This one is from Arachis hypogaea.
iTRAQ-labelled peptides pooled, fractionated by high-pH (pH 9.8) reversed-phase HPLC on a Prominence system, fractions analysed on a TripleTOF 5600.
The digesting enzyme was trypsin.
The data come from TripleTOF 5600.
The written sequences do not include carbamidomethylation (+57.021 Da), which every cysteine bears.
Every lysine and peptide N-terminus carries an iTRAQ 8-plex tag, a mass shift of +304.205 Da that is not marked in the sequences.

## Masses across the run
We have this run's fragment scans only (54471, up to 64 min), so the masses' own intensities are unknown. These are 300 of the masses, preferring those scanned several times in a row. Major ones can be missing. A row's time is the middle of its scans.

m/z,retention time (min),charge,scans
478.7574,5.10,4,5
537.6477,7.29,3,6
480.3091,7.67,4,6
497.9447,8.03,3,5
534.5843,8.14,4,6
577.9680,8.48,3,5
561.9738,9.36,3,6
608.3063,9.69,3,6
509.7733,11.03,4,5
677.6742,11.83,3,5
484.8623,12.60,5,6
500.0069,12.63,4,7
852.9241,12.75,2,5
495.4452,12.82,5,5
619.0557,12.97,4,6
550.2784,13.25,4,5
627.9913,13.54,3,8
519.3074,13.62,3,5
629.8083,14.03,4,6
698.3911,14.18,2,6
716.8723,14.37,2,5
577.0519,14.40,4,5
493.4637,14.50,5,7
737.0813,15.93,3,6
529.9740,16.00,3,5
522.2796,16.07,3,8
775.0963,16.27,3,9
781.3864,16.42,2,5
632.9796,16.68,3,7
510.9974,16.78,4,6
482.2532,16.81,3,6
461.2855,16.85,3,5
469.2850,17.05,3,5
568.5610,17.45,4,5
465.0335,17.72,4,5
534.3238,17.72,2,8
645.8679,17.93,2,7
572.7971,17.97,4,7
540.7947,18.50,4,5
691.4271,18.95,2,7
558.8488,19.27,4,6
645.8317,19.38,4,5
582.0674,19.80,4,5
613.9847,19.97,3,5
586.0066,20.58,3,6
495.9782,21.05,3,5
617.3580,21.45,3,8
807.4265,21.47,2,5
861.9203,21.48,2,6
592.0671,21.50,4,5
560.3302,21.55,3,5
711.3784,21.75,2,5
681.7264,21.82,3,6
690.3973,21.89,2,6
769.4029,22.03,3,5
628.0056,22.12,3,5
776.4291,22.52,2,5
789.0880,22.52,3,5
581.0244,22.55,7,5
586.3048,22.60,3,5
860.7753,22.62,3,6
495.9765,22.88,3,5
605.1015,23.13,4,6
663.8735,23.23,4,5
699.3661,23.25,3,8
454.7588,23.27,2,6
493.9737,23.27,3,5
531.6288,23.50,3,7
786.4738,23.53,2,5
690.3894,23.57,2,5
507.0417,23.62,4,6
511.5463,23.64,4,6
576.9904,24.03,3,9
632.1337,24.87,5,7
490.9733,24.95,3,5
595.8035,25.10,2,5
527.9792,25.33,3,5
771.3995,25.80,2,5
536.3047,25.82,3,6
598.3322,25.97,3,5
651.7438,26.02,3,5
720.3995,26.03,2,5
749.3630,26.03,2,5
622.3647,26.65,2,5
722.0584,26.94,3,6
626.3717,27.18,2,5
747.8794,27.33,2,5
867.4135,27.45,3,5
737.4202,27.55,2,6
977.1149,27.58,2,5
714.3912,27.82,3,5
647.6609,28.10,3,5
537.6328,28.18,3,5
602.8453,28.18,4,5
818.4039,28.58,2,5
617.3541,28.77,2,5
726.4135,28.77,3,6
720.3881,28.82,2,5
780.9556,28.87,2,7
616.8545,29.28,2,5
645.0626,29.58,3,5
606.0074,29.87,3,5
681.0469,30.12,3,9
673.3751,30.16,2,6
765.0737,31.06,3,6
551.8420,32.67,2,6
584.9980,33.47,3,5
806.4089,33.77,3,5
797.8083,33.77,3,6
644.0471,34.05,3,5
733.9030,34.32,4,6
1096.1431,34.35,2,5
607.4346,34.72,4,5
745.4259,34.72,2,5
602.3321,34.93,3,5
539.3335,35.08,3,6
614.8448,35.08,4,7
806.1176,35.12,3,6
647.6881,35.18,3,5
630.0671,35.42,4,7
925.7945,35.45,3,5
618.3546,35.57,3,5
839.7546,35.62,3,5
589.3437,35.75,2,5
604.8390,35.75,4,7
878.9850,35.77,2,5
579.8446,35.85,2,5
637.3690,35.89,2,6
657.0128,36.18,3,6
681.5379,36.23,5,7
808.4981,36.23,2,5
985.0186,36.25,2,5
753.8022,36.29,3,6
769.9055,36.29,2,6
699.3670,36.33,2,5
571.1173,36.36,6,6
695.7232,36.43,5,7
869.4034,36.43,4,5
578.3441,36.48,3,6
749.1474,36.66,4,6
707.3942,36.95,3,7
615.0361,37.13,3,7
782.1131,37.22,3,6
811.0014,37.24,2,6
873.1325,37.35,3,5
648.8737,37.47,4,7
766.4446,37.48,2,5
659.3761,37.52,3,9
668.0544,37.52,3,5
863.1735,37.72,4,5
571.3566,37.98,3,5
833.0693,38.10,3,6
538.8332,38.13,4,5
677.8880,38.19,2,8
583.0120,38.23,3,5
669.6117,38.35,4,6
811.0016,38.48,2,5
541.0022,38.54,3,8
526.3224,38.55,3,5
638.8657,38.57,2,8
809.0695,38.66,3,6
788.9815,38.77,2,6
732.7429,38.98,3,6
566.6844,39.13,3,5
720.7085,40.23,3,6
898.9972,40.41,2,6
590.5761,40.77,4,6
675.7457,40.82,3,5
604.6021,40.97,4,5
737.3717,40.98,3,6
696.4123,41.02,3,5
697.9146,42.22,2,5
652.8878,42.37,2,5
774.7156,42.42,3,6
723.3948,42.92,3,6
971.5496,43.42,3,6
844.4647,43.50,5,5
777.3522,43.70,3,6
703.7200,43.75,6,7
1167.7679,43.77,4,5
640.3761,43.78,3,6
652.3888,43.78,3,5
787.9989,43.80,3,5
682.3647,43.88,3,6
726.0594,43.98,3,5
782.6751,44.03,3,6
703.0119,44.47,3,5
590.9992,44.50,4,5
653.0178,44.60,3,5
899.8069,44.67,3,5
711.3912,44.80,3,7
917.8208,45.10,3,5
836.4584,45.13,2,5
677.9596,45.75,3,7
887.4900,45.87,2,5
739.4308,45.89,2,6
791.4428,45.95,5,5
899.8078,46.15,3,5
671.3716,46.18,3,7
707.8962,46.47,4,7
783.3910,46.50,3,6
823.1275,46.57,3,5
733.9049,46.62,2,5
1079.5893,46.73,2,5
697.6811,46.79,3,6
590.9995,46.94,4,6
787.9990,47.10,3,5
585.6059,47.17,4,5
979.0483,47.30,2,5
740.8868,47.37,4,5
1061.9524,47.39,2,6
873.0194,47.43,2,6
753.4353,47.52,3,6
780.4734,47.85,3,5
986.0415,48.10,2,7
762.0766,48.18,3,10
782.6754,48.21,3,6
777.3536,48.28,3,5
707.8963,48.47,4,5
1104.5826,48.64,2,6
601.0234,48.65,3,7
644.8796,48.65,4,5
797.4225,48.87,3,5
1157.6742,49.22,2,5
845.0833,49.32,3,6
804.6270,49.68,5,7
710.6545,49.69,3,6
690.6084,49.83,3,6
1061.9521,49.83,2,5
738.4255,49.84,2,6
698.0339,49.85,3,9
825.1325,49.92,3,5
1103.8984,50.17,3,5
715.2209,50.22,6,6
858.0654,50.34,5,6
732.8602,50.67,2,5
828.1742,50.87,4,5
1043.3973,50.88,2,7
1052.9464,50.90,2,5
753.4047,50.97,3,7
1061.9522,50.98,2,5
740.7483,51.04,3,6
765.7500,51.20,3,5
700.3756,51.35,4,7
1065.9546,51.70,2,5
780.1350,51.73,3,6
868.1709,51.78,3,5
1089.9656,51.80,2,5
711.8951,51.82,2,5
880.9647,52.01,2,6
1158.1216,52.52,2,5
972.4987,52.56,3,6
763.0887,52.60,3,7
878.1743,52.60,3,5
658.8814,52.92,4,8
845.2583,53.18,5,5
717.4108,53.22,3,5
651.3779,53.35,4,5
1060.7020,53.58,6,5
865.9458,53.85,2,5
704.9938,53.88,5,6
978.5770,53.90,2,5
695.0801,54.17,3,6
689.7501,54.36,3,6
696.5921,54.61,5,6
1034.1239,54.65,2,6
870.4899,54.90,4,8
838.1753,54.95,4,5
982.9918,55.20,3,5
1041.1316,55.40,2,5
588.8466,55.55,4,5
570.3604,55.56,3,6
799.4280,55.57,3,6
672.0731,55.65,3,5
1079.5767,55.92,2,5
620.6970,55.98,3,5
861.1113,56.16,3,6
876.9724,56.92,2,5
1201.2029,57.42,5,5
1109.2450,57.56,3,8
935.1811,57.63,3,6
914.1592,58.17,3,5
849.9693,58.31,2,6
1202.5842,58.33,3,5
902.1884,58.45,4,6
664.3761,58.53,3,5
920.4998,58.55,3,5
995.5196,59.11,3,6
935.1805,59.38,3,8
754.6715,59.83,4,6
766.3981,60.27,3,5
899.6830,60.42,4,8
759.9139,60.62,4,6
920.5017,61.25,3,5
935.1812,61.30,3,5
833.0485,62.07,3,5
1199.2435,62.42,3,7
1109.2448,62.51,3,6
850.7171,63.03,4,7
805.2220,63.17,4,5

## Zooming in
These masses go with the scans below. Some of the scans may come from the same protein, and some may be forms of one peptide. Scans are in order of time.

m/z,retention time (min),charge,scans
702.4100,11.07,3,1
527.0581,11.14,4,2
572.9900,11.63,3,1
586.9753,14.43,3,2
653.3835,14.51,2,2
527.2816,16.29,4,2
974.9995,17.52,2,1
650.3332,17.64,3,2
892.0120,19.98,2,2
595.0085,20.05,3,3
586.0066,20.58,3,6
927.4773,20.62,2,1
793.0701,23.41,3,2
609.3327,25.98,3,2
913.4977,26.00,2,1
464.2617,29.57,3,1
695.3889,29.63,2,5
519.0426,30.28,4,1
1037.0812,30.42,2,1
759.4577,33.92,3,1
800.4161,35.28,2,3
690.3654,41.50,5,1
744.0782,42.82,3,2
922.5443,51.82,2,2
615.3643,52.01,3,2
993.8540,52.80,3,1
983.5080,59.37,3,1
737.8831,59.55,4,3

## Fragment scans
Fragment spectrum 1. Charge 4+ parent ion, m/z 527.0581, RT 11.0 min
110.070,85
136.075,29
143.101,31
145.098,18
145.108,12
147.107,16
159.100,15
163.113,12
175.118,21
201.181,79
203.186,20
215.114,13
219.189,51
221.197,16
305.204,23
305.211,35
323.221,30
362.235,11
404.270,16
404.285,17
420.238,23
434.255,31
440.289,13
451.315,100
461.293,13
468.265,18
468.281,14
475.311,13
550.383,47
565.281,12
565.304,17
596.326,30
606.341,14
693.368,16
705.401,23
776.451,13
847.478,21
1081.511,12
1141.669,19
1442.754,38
Interpreted peaks: {"y1 +K": 451.315, "y2 +V": 550.383, "b1 +V": 404.285, "b2 +A": 475.311, "b8": 1141.669, "b10^2 +ED": 693.368, "b11 +G": 1442.754, "tag ion": 305.211}
ID: VAVRPEANEDGIVK (99%)
From: Glycosyltransferase (Ahy_A02g009525, A0A445EHA2)

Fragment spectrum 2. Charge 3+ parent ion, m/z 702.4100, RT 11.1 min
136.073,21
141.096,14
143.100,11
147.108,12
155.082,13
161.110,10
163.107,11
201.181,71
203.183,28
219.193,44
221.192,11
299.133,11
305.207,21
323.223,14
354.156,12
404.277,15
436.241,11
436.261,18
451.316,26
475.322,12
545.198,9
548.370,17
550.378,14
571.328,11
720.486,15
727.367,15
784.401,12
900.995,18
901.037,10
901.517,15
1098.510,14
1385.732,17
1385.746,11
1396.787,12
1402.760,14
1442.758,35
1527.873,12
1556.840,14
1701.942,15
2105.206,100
The same neutral mass as scan 1, at another charge and at about the same time. The peaks in common include scan 1's b1, b2, b11, y1 and y2.
Interpreted peaks: {"y1 +K": 451.316, "y2 +V": 550.378, "y4 +GI": 720.486, "y13": 1701.942, "b1 +V": 404.277, "b2 +A": 475.322, "b8^2": 571.328, "b10 +ED": 1385.732, "b11 +G": 1442.758, "prec": 2105.206}
ID: VAVRPEANEDGIVK (99%)
From: Glycosyltransferase (Ahy_A02g009525, A0A445EHA2)

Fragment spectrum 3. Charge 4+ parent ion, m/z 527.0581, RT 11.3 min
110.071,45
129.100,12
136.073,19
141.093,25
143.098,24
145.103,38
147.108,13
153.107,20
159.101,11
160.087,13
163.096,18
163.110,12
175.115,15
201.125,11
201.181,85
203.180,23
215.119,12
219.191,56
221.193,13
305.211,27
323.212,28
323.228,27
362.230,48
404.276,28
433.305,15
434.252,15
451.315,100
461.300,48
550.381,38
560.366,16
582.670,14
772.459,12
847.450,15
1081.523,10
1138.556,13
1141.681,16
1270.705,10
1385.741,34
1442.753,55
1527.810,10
The same precursor as scan 1 and at about the same time. Recurring here: that scan's b1, b8, b11, y1 and y2.
Interpreted peaks: {"y1 +K": 451.315, "y2 +V": 550.381, "b1 +V": 404.276, "b8": 1141.681, "b9 +E": 1270.705, "b10 +D": 1385.741, "b11 +G": 1442.753, "y1-18": 433.305, "tag ion": 305.211}
ID: VAVRPEANEDGIVK (99%)
From: Glycosyltransferase (Ahy_A02g009525, A0A445EHA2)

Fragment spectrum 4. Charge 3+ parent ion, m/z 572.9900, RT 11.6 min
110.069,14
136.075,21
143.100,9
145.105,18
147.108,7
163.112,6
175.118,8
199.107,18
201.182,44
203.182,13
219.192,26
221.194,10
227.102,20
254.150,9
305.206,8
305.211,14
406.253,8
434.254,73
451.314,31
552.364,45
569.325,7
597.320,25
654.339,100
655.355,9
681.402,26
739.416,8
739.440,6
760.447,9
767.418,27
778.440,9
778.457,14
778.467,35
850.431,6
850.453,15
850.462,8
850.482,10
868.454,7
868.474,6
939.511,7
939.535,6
Interpreted peaks: {"y1 +K": 451.314, "y2 +T": 552.364, "y3 +E": 681.402, "y4 +P": 778.457, "b1 +E": 434.254, "b2 +Y": 597.320, "b3 +G": 654.339, "b4 +I": 767.418, "b5 +T": 868.474, "b6 +A": 939.511, "y4-18": 760.447, "b5-18": 850.462, "a1": 406.253, "a2": 569.325, "int. PE-28": 199.107, "int. PE": 227.102, "Imm-Y": 136.075, "tag ion": 305.211}
ID: EYGITAPETK (99%)
From: glycine--tRNA ligase (Ahy_B01g051710, A0A445AMK7)

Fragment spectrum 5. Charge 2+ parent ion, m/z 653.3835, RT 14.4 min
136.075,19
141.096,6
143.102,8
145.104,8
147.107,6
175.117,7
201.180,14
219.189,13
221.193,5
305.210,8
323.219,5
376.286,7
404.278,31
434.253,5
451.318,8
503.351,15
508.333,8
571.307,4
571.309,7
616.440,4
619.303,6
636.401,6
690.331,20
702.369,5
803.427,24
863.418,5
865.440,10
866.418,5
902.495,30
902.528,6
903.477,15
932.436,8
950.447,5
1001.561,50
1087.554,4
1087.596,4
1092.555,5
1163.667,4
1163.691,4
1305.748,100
Interpreted peaks: {"y1 +R": 175.117, "y7": 619.303, "y8 +A": 690.331, "y9 +I": 803.427, "y10 +V": 902.495, "b1 +V": 404.278, "b2 +V": 503.351, "b3 +I": 616.440, "a1": 376.286}
ID: VVIAGGAMAGR (80%)
From: AIG1-type G domain-containing protein (Ahy_B02g059432, A0A445AGV1), if the peptide is right

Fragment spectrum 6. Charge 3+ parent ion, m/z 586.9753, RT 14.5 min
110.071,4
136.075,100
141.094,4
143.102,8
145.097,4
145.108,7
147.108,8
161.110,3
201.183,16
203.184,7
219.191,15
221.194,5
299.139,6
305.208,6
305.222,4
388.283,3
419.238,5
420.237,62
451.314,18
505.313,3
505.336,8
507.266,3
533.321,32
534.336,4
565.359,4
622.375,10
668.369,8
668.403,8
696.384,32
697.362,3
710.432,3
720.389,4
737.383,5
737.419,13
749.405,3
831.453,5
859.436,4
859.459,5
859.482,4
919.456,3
Interpreted peaks: {"y1 +K": 451.314, "y2 +N": 565.359, "y3 +G": 622.375, "b1 +D": 420.237, "b2 +L": 533.321, "b3 +Y": 696.384, "b4 +Y": 859.459, "y4-17": 720.389, "a2": 505.336, "a4": 831.453, "Imm-Y": 136.075}
ID: DLYYYN[+0.9840]GNK (99%)
From: glycine--tRNA ligase (Ahy_B01g051710, A0A445AMK7)

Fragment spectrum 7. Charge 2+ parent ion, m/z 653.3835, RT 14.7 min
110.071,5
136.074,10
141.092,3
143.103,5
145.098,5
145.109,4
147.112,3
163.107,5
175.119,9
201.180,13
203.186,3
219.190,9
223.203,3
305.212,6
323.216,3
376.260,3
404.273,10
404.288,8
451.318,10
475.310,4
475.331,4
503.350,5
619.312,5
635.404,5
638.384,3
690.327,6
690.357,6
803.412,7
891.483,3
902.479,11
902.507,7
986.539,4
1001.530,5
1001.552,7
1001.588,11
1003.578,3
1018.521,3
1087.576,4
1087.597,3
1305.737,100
Interpreted peaks: {"y1 +R": 175.119, "y8": 690.327, "y9 +I": 803.412, "y10 +V": 902.479, "b1 +V": 404.288, "b2 +V": 503.350, "b8": 1003.578, "tag ion": 305.212}
ID: VVIAGGAMAGR (85%)
From: AIG1-type G domain-containing protein (Ahy_B02g059432, A0A445AGV1)

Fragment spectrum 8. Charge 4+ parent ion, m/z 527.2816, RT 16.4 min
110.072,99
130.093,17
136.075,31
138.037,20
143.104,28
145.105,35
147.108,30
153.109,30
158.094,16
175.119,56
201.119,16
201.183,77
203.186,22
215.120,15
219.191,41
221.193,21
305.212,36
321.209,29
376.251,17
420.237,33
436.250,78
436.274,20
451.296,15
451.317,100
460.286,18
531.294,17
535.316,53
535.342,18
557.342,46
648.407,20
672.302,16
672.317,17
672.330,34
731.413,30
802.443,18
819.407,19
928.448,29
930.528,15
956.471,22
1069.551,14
Interpreted peaks: {"y1 +K": 451.317, "b1 +D": 420.237, "b3 +HD": 672.330, "b4 +F": 819.407, "b5 +H": 956.471, "b6 +L": 1069.551, "Imm-H": 110.072}
ID: DHDFHLLDGN[+0.9840]SVK (65%); DHDFHLLDGNSVK as its M+1 isotope (10%)
The 1 Da shift has two readings: isotope or deamidation.
From: Serpin domain-containing protein (Ahy_A01g004462, A0A445EW59), if the peptide is right

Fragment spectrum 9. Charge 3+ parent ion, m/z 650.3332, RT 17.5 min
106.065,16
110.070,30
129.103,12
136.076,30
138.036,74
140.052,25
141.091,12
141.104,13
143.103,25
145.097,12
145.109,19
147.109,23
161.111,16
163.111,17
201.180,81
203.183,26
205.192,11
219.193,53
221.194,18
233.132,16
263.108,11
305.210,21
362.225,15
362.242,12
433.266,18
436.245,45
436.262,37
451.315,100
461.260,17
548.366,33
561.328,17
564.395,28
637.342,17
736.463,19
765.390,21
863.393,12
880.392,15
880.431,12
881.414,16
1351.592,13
Interpreted peaks: {"y1 +K": 451.315, "y2 +L": 564.395, "y4 +GD": 736.463, "b1 +M": 436.245, "b4 +SNQ": 765.390, "b5 +D": 880.392, "b5-17": 863.393, "tag ion": 305.210}
ID: MSNQDFDAGDLK (90%)
From: AIG1-type G domain-containing protein (Ahy_B02g059432, A0A445AGV1)

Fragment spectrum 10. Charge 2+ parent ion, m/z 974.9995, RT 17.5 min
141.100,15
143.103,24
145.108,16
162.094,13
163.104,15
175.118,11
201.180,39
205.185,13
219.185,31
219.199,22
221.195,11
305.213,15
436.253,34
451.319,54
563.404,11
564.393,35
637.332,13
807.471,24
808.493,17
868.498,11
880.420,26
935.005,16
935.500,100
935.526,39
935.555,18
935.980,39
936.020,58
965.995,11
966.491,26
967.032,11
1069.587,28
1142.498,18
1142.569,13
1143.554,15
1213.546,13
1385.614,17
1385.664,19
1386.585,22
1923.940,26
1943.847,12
Same neutral mass as scan 9, in a different charge state and at about the same time. Recurring here: scan 9's b1, y1 and y2.
Interpreted peaks: {"y1 +K": 451.319, "y2 +L": 564.393, "y7": 1069.587, "b1 +M": 436.253, "b3 +SN": 637.332, "b5 +QD": 880.420, "b7 +FD": 1142.498, "b8 +A": 1213.546, "b10 +GD": 1385.614, "prec-18^2": 965.995, "prec-17^2": 966.491, "tag ion": 305.213}
ID: MSNQDFDAGDLK (99%)
From: AIG1-type G domain-containing protein (Ahy_B02g059432, A0A445AGV1)

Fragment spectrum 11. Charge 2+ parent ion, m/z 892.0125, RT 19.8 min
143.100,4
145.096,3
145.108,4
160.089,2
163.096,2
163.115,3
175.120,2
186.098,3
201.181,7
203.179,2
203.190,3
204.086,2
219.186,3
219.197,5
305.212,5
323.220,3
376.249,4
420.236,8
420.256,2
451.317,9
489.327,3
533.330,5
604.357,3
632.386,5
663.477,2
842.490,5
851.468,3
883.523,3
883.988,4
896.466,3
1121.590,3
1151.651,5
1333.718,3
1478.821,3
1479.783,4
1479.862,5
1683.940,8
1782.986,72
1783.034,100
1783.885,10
Interpreted peaks: {"y1 +R": 175.120, "y9": 896.466, "b1 +D": 420.236, "b2 +L": 533.330, "b3 +V": 632.386, "tag ion": 305.212}
ID: DLVALAGGHTIGQAR (90%)
From: Peroxidase (Ahy_A10g048712, A0A445B5N9)

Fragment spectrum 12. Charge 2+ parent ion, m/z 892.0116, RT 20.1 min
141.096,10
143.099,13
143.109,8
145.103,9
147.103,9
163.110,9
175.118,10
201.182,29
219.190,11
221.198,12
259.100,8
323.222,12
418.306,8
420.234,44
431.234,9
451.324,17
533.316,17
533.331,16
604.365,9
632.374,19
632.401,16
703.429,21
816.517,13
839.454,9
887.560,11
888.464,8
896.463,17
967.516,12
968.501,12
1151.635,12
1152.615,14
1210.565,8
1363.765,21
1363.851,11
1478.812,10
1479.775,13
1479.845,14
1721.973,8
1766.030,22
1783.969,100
The same precursor as scan 11 and at about the same time. The peaks in common include that scan's b1, b3, y1 and y9.
Interpreted peaks: {"y1 +R": 175.118, "y4 +GQA": 431.234, "y8": 839.454, "y9 +G": 896.463, "y10 +A": 967.516, "y12 +AL": 1151.635, "y14 +LV": 1363.765, "b1 +D": 420.234, "b2 +L": 533.316, "b3 +V": 632.401, "b4 +A": 703.429, "b5 +L": 816.517, "b6 +A": 887.560}
ID: DLVALAGGHTIGQAR (99%)
From: Peroxidase (Ahy_A10g048712, A0A445B5N9)

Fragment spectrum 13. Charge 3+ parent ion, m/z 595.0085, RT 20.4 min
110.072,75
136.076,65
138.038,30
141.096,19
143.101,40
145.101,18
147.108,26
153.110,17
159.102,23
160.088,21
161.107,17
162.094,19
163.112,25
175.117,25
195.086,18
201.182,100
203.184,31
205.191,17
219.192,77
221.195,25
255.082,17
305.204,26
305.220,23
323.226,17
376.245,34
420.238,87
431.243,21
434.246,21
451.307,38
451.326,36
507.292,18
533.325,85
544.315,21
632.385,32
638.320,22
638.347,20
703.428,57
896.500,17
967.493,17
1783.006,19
Same neutral mass as scan 12, at another charge and at about the same time. Shared peaks include that scan's b1, b2, b4, y1 and y4.
Interpreted peaks: {"y1 +R": 175.117, "y4 +GQA": 431.243, "y5 +I": 544.315, "y10": 967.493, "b1 +D": 420.238, "b2 +L": 533.325, "b3 +V": 632.385, "b4 +A": 703.428, "prec": 1783.006, "Imm-H": 110.072}
ID: DLVALAGGHTIGQAR (99%)
From: Peroxidase (Ahy_A10g048712, A0A445B5N9)

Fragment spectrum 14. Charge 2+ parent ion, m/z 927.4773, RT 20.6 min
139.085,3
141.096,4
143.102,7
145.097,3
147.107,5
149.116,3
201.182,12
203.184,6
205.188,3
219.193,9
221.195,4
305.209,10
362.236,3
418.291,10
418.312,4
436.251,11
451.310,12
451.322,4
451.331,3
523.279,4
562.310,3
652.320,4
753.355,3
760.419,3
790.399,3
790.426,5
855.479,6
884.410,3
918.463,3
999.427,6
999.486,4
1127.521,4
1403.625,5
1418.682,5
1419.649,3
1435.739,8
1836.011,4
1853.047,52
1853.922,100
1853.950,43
Interpreted peaks: {"y1 +K": 451.322, "y4 +QFE": 855.479, "y9": 1418.682, "b1 +M": 436.251, "b2 +S": 523.279, "b3 +E": 652.320, "b5 +TM": 884.410, "b6 +D": 999.427, "b7 +Q": 1127.521, "b9 +FE": 1403.625, "prec-18^2": 918.463, "prec": 1853.922, "tag ion": 305.209}
ID: MSETMDQFEK (90%)
From: Uncharacterized protein (Ahy_B08g094410, A0A444Y8X5)

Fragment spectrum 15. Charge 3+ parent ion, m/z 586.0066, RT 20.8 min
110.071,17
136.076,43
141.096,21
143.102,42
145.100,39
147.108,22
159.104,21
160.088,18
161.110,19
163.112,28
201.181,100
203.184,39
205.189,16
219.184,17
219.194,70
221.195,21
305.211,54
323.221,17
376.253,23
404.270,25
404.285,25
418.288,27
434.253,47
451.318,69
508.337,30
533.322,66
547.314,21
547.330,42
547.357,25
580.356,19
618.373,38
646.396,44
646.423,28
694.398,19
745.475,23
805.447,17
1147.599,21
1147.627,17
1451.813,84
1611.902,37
Interpreted peaks: {"y1 +K": 451.318, "y2 +G": 508.337, "b1 +V": 404.285, "b2 +E": 533.322, "b3 +L": 646.396, "b4 +V": 745.475, "b8": 1147.627, "tag ion": 305.211}
ID: VELVASDEVGK as its M+2 isotope (99%)
From: AIG1-type G domain-containing protein (Ahy_B02g059432, A0A445AGV1)

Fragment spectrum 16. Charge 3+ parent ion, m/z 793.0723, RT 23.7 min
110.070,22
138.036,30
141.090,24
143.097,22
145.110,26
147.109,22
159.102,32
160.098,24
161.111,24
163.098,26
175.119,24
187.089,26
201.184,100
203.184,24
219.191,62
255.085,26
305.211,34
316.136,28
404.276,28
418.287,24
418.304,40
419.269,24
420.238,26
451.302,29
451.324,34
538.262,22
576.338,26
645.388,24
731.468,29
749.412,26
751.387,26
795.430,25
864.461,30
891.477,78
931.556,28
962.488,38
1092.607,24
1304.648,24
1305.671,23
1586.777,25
Interpreted peaks: {"y1 +K": 451.324, "b4": 749.412, "b6 +AA": 891.477, "tag ion": 305.211}
ID: ELSDAAAAALSEN[+0.9840]GSSM[+15.9949]K (30%); HCWVIRRYNGSHTCAR (25%)
From: Glycosyltransferase (Ahy_A02g009525, A0A445EHA2), if the peptide is right

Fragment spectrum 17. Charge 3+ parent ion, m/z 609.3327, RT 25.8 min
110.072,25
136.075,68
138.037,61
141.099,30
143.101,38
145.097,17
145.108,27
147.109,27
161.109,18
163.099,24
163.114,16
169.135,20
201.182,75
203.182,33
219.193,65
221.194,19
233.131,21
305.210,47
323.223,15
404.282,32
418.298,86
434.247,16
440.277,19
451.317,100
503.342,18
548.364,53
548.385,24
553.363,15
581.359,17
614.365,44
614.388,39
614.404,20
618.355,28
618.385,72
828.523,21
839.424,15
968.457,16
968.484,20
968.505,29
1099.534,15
Interpreted peaks: {"y1 +K": 451.317, "y2 +Y": 614.388, "b1 +L": 418.298, "b2 +Y": 581.359, "b5 +EEE": 968.484, "b6 +M": 1099.534, "a2": 553.363, "Imm-Y": 136.075, "tag ion": 305.210}
ID: LYEEEMIYK (99%)
From: Omega-hydroxypalmitate O-feruloyl transferase (Ahy_B08g089022, A0A444XWG1)

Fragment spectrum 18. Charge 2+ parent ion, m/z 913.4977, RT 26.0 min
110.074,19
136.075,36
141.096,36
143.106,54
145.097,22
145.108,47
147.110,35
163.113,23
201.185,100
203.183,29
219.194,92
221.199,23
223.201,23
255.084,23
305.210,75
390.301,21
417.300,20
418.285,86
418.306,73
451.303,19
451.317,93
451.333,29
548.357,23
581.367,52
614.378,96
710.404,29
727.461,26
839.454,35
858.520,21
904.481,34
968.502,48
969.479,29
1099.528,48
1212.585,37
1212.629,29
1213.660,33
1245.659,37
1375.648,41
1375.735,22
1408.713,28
Same neutral mass as scan 17, at another charge and at about the same time. Recurring here: that scan's b1, b2, b5, b6, y1 and y2.
Interpreted peaks: {"y1 +K": 451.317, "y2 +Y": 614.378, "y3 +I": 727.461, "y4 +M": 858.520, "y7 +EEE": 1245.659, "y8 +Y": 1408.713, "b1 +L": 418.306, "b2 +Y": 581.367, "b3 +E": 710.404, "b4 +E": 839.454, "b5 +E": 968.502, "b6 +M": 1099.528, "b7 +I": 1212.629, "a1": 390.301, "prec-18^2": 904.481, "Imm-Y": 136.075}
ID: LYEEEMIYK (99%)
From: Omega-hydroxypalmitate O-feruloyl transferase (Ahy_B08g089022, A0A444XWG1)

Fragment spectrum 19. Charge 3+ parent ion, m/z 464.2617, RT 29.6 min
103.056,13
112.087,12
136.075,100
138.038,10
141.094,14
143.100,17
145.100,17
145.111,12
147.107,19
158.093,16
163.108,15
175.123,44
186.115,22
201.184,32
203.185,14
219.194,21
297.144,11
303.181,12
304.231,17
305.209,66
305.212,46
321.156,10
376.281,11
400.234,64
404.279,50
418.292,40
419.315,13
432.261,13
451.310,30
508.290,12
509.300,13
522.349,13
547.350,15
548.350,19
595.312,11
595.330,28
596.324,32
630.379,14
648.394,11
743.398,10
Interpreted peaks: {"y4": 508.290, "y5 +S": 595.312, "b1 +L": 418.292, "b2 +E": 547.350, "b3 +T": 648.394, "y1-17": 158.093, "y2-17": 321.156, "b3-18": 630.379, "Imm-R-17": 112.087, "Imm-Y": 136.075, "tag ion": 305.212, "b2 isotope": 548.350}
ID: LETFSAVYR as its M+1 isotope (99%)
From: 40S ribosomal protein S7 (Ahy_B03g065849, A0A445A2S0)

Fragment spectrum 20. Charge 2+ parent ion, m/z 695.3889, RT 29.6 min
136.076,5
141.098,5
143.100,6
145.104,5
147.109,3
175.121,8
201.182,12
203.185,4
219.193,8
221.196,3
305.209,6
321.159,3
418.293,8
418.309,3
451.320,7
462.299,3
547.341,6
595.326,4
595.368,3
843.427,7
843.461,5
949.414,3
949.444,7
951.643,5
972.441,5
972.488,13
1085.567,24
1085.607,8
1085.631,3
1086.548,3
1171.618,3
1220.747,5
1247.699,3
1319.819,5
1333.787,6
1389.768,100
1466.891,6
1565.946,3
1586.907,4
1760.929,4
Interpreted peaks: {"y1 +R": 175.121, "y5": 595.326, "y7 +TF": 843.427, "y8 +E": 972.488, "b1 +L": 418.293, "b2 +E": 547.341, "y2-17": 321.159, "prec": 1389.768, "Imm-Y": 136.076}
ID: LETFSAVYR (99%)
From: 40S ribosomal protein S7 (Ahy_B03g065849, A0A445A2S0)

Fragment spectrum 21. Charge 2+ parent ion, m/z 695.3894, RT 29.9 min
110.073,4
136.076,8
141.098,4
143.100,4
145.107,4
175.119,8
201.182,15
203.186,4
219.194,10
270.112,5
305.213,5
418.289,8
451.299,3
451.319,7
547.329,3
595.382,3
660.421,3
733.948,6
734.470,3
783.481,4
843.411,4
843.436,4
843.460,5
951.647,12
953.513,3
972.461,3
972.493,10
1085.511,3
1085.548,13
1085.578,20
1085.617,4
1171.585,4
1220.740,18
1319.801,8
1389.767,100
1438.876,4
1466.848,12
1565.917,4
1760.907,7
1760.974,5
Same precursor as scan 20 and at about the same time. The peaks in common include that scan's b1, b2, y1, y7 and y8.
Interpreted peaks: {"y1 +R": 175.119, "y7": 843.436, "y8 +E": 972.493, "b1 +L": 418.289, "b2 +E": 547.329, "b6": 953.513, "prec": 1389.767, "Imm-Y": 136.076, "tag ion": 305.213}
ID: LETFSAVYR (90%)
From: 40S ribosomal protein S7 (Ahy_B03g065849, A0A445A2S0)

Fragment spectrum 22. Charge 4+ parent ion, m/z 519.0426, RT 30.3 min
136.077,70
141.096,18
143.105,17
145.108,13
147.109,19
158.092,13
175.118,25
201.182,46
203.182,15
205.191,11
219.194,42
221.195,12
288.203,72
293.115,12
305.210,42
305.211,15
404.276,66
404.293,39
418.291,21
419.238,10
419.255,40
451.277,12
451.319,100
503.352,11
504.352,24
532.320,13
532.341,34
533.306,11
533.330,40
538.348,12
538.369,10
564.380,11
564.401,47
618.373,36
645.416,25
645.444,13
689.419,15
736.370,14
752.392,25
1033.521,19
Interpreted peaks: {"y1 +K": 451.319, "y2 +L": 564.401, "b1 +V": 404.276, "b2 +V": 503.352, "b3 +D": 618.373, "b4 +A": 689.419, "b7 +NDD": 1033.521, "Imm-Y": 136.077, "tag ion": 305.211}
ID: VVDANDDYEALLK (99%)
From: Matrin-type domain-containing protein (Ahy_A07g034067, A0A445CB76)

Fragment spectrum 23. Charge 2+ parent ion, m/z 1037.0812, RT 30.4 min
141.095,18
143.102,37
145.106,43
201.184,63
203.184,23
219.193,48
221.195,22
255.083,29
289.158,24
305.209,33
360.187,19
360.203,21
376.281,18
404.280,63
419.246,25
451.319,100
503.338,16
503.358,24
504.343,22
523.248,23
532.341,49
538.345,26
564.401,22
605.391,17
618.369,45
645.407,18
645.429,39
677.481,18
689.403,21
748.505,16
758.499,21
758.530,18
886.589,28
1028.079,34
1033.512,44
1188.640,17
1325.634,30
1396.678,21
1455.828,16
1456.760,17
The same neutral mass as scan 22, at another charge and at about the same time. The peaks in common include that scan's b1, b2, b3, b4, b7, y1 and y2.
Interpreted peaks: {"y1 +K": 451.319, "y2 +L": 564.401, "y3 +L": 677.481, "b1 +V": 404.280, "b2 +V": 503.358, "b3 +D": 618.369, "b4 +A": 689.403, "b7 +NDD": 1033.512, "b9 +YE": 1325.634, "b10 +A": 1396.678, "a1": 376.281, "prec-18^2": 1028.079}
ID: VVDANDDYEALLK (99%)
From: Matrin-type domain-containing protein (Ahy_A07g034067, A0A445CB76)

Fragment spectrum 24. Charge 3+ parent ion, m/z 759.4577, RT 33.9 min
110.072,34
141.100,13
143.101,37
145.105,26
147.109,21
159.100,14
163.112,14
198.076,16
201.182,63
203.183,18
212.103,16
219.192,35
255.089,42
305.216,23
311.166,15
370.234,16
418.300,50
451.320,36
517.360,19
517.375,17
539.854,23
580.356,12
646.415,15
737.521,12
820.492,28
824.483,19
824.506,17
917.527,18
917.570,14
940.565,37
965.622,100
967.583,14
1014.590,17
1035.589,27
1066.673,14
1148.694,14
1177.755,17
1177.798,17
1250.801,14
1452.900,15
Interpreted peaks: {"y1 +K": 451.320, "y2 +E": 580.356, "y4 +PF": 824.483, "b1 +K": 737.521, "b3 +LD": 965.622, "b4^2 +L": 539.854, "b5 +V": 1177.755, "b7 +FQ": 1452.900}
ID: KLDLVFQPFEK (99%)
From: 3-hydroxyisobutyryl-CoA hydrolase (Ahy_A10g050669, A0A445BA00)

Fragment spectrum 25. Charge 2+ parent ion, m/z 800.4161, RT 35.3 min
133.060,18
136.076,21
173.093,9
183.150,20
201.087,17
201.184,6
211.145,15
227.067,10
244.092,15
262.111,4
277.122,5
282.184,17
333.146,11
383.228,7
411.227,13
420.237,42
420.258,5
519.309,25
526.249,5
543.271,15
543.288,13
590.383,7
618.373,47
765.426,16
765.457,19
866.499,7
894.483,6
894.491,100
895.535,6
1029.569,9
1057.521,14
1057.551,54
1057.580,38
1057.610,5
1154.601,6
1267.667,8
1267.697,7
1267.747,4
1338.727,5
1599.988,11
Interpreted peaks: {"y1 +N": 133.060, "y3 +AE": 333.146, "y5 +PI": 543.271, "b1 +D": 420.237, "b2 +V": 519.309, "b3 +V": 618.373, "b4 +F": 765.457, "b5 +E": 894.491, "b6 +Y": 1057.551, "b7 +P": 1154.601, "b8 +I": 1267.697, "b9 +A": 1338.727, "y2-18": 244.092, "y5-17": 526.249, "a3": 590.383, "a5": 866.499, "int. AE-28": 173.093, "int. PI-28": 183.150, "int. AE": 201.087, "int. PI": 211.145, "int. PIAE": 411.227, "Imm-Y": 136.076}
ID: DVVFEYPIAEN (99%)
From: 40S ribosomal protein S7 (Ahy_B03g065849, A0A445A2S0)

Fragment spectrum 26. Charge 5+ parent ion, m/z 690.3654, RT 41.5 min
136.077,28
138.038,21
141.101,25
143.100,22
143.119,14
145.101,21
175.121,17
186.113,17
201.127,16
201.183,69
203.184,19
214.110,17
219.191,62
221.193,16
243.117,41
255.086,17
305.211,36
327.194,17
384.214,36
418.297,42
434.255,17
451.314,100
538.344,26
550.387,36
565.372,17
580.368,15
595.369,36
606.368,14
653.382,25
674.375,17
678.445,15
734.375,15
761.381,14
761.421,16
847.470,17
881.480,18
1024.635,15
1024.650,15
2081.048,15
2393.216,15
Interpreted peaks: -
ID: unassigned

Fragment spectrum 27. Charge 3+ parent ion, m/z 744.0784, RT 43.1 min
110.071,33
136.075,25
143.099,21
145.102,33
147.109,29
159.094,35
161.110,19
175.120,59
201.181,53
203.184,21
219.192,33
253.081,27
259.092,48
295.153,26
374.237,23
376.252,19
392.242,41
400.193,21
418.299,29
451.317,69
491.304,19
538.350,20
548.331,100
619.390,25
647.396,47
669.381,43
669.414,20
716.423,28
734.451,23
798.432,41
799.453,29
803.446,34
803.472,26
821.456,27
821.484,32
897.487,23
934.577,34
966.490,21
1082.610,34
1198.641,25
Interpreted peaks: {"y1 +R": 175.120, "y5": 669.381, "y6 +E": 798.432, "y7 +V": 897.487, "b1 +S": 392.242, "b2 +V": 491.304, "b3 +G": 548.331, "b4 +V": 647.396, "b6 +SS": 821.456, "y2-17": 295.153, "b5-18": 716.423, "b6-18": 803.446, "Imm-H": 110.071}
ID: SVGVSSLVDGQVELMLHR (99%)
From: Alpha-mannosidase (Ahy_A06g029472, A0A445CTG4)

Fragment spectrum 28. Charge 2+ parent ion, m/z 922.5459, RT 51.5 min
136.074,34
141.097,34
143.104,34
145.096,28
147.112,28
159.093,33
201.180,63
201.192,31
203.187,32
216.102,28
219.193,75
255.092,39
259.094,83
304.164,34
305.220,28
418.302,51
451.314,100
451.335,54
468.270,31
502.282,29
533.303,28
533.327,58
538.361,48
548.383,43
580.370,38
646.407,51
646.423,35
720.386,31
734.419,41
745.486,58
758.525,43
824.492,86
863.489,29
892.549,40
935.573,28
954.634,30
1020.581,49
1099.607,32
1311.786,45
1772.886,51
Compared with scan 24, this peptide measures about 432.27 Da lighter. The peaks in common include that scan's y1 and y4. Moved by the same mass: scan 24's b5 to 745.486 (b4 here).
Interpreted peaks: {"y1 +K": 451.314, "y2 +E": 580.370, "y4 +PF": 824.492, "y6 +FQ": 1099.607, "y8 +LV": 1311.786, "b1 +L": 418.302, "b2 +D": 533.327, "b3 +L": 646.407, "b4 +V": 745.486, "b5 +F": 892.549, "y5-17^2": 468.270}
ID: LDLVFQPFEK (99%)
From: 3-hydroxyisobutyryl-CoA hydrolase (Ahy_A10g050669, A0A445BA00)

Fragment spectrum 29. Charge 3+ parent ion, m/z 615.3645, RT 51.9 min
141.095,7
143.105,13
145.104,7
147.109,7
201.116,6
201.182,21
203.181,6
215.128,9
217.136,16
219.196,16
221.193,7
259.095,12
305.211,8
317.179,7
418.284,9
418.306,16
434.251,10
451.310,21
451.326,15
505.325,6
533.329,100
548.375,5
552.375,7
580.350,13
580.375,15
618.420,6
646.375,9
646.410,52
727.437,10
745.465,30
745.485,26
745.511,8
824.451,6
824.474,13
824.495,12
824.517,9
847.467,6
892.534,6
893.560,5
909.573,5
Same neutral mass as scan 28, in a different charge state and at about the same time. Shared peaks include that scan's b1, b2, b3, b4, b5 and y4.
Interpreted peaks: {"y1 +K": 451.326, "y2 +E": 580.350, "y3 +F": 727.437, "y4 +P": 824.474, "b1 +L": 418.306, "b2 +D": 533.329, "b3 +L": 646.410, "b4 +V": 745.485, "b5 +F": 892.534, "a2": 505.325, "a3": 618.420}
ID: LDLVFQPFEK (99%)
From: 3-hydroxyisobutyryl-CoA hydrolase (Ahy_A10g050669, A0A445BA00)

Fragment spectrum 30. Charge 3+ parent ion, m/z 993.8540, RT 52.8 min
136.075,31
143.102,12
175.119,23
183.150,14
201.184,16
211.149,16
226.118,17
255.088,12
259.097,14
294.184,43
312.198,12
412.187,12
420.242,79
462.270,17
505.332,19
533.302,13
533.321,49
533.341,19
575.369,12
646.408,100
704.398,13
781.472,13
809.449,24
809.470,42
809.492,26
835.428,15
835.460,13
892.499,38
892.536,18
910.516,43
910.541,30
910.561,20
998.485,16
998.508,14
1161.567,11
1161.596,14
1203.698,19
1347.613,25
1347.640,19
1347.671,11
Interpreted peaks: -
ID: no reliable match

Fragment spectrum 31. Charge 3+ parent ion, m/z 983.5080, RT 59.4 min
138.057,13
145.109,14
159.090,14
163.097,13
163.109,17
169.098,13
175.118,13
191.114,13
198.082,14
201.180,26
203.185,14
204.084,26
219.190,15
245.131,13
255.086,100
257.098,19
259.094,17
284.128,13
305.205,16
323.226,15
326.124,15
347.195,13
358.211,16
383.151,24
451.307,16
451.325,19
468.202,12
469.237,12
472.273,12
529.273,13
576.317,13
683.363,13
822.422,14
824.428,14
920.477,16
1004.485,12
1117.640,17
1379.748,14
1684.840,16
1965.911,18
Interpreted peaks: {"y1 +R": 175.118, "y10": 1117.640, "b6^2": 469.237, "b13": 1684.840, "y3-17": 358.211}
ID: DGPHEPFIADSVDFVVSQVETLSR (60%)
From: Maspardin (Ahy_B01g054021, A0A445AT42), if the peptide is right

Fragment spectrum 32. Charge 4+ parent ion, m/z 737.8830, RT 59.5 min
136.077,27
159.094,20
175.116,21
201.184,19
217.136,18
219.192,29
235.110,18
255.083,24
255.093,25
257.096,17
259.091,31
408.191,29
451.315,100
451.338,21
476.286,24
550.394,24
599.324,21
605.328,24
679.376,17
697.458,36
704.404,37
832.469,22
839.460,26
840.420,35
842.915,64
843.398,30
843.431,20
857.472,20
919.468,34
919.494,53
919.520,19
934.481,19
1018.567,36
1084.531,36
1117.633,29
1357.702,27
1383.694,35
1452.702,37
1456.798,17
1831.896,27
Interpreted peaks: {"y1 +R": 175.116, "y4 +TLS": 476.286, "y5 +E": 605.328, "y6 +V": 704.404, "y7 +Q": 832.469, "y8 +S": 919.494, "y9 +V": 1018.567, "y10 +V": 1117.633, "b5": 840.420, "b7 +PF": 1084.531, "b8^2 +I": 599.324, "b10 +AD": 1383.694, "b13^2 +SVD": 842.915, "b14 +F": 1831.896, "b6-18": 919.468, "b11-18": 1452.702}
ID: DGPHEPFIADSVDFVVSQVETLSR (99%)
From: Maspardin (Ahy_B01g054021, A0A445AT42)

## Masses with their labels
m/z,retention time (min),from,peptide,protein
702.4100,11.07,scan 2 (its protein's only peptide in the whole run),VAVRPEANEDGIVK,Glycosyltransferase (A0A445EHA2) (rests on one peptide)
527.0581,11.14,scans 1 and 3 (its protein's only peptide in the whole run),VAVRPEANEDGIVK,Glycosyltransferase (A0A445EHA2) (rests on one peptide)
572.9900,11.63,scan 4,EYGITAPETK,glycine--tRNA ligase (A0A445AMK7)
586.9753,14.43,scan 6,DLYYYN[+0.9840]GNK,glycine--tRNA ligase (A0A445AMK7)
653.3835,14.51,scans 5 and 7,VVIAGGAMAGR,AIG1-type G domain-containing protein (A0A445AGV1)
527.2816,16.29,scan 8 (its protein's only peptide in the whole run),DHDFHLLDGN[+0.9840]SVK (uncertain),"Serpin domain-containing protein (A0A445EW59), if the peptide is right (rests on one peptide)"
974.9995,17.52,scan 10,MSNQDFDAGDLK,AIG1-type G domain-containing protein (A0A445AGV1)
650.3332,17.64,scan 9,MSNQDFDAGDLK,AIG1-type G domain-containing protein (A0A445AGV1)
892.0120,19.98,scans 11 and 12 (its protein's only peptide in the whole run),DLVALAGGHTIGQAR,Peroxidase (A0A445B5N9) (rests on one peptide)
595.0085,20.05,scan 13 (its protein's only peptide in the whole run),DLVALAGGHTIGQAR,Peroxidase (A0A445B5N9) (rests on one peptide)
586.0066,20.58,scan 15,VELVASDEVGK as its M+2 isotope,AIG1-type G domain-containing protein (A0A445AGV1)
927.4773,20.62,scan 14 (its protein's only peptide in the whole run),MSETMDQFEK,Uncharacterized protein (A0A444Y8X5) (rests on one peptide)
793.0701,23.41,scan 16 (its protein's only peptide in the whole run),ELSDAAAAALSEN[+0.9840]GSSM[+15.9949]K (only a guess),"Glycosyltransferase (A0A445EHA2), if the peptide is right (rests on one peptide)"
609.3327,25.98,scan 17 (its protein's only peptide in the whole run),LYEEEMIYK,Omega-hydroxypalmitate O-feruloyl transferase (A0A444XWG1) (rests on one peptide)
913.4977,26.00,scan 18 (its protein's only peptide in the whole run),LYEEEMIYK,Omega-hydroxypalmitate O-feruloyl transferase (A0A444XWG1) (rests on one peptide)
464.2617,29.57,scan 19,LETFSAVYR as its M+1 isotope,40S ribosomal protein S7 (A0A445A2S0)
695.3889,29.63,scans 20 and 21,LETFSAVYR,40S ribosomal protein S7 (A0A445A2S0)
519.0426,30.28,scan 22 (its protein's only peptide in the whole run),VVDANDDYEALLK,Matrin-type domain-containing protein (A0A445CB76) (rests on one peptide)
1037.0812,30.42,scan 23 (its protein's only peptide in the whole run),VVDANDDYEALLK,Matrin-type domain-containing protein (A0A445CB76) (rests on one peptide)
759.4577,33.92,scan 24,KLDLVFQPFEK,3-hydroxyisobutyryl-CoA hydrolase (A0A445BA00)
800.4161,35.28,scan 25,DVVFEYPIAEN,40S ribosomal protein S7 (A0A445A2S0)
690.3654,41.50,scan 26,no label,-
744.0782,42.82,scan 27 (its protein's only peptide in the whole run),SVGVSSLVDGQVELMLHR,Alpha-mannosidase (A0A445CTG4) (rests on one peptide)
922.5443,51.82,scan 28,LDLVFQPFEK,3-hydroxyisobutyryl-CoA hydrolase (A0A445BA00)
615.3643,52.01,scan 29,LDLVFQPFEK,3-hydroxyisobutyryl-CoA hydrolase (A0A445BA00)
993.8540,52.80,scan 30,no label,-
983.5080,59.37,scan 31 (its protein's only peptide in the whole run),DGPHEPFIADSVDFVVSQVETLSR (uncertain),"Maspardin (A0A445AT42), if the peptide is right (rests on one peptide)"
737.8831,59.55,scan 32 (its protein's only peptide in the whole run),DGPHEPFIADSVDFVVSQVETLSR,Maspardin (A0A445AT42) (rests on one peptide)

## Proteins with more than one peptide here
- Scans 4 and 6: 2 peptides of glycine--tRNA ligase (Ahy_B01g051710, A0A445AMK7). These scans cover residues 67-76 and 117-125 of its 682 residues.
- Scans 7, 9, 10 and 15: 3 peptides of AIG1-type G domain-containing protein (Ahy_B02g059432, A0A445AGV1). These scans cover residues 78-88, 206-217 and 1077-1087 of its 1192 residues. Scan 5 may belong here too.
- Scans 19, 20, 21 and 25: 2 peptides of 40S ribosomal protein S7 (Ahy_B03g065849, A0A445A2S0). These scans cover residues 168-176 and 182-192 of its 192 residues.
- Scans 24, 28 and 29: 2 peptides of 3-hydroxyisobutyryl-CoA hydrolase (Ahy_A10g050669, A0A445BA00). These scans cover residues 348-358 of its 385 residues.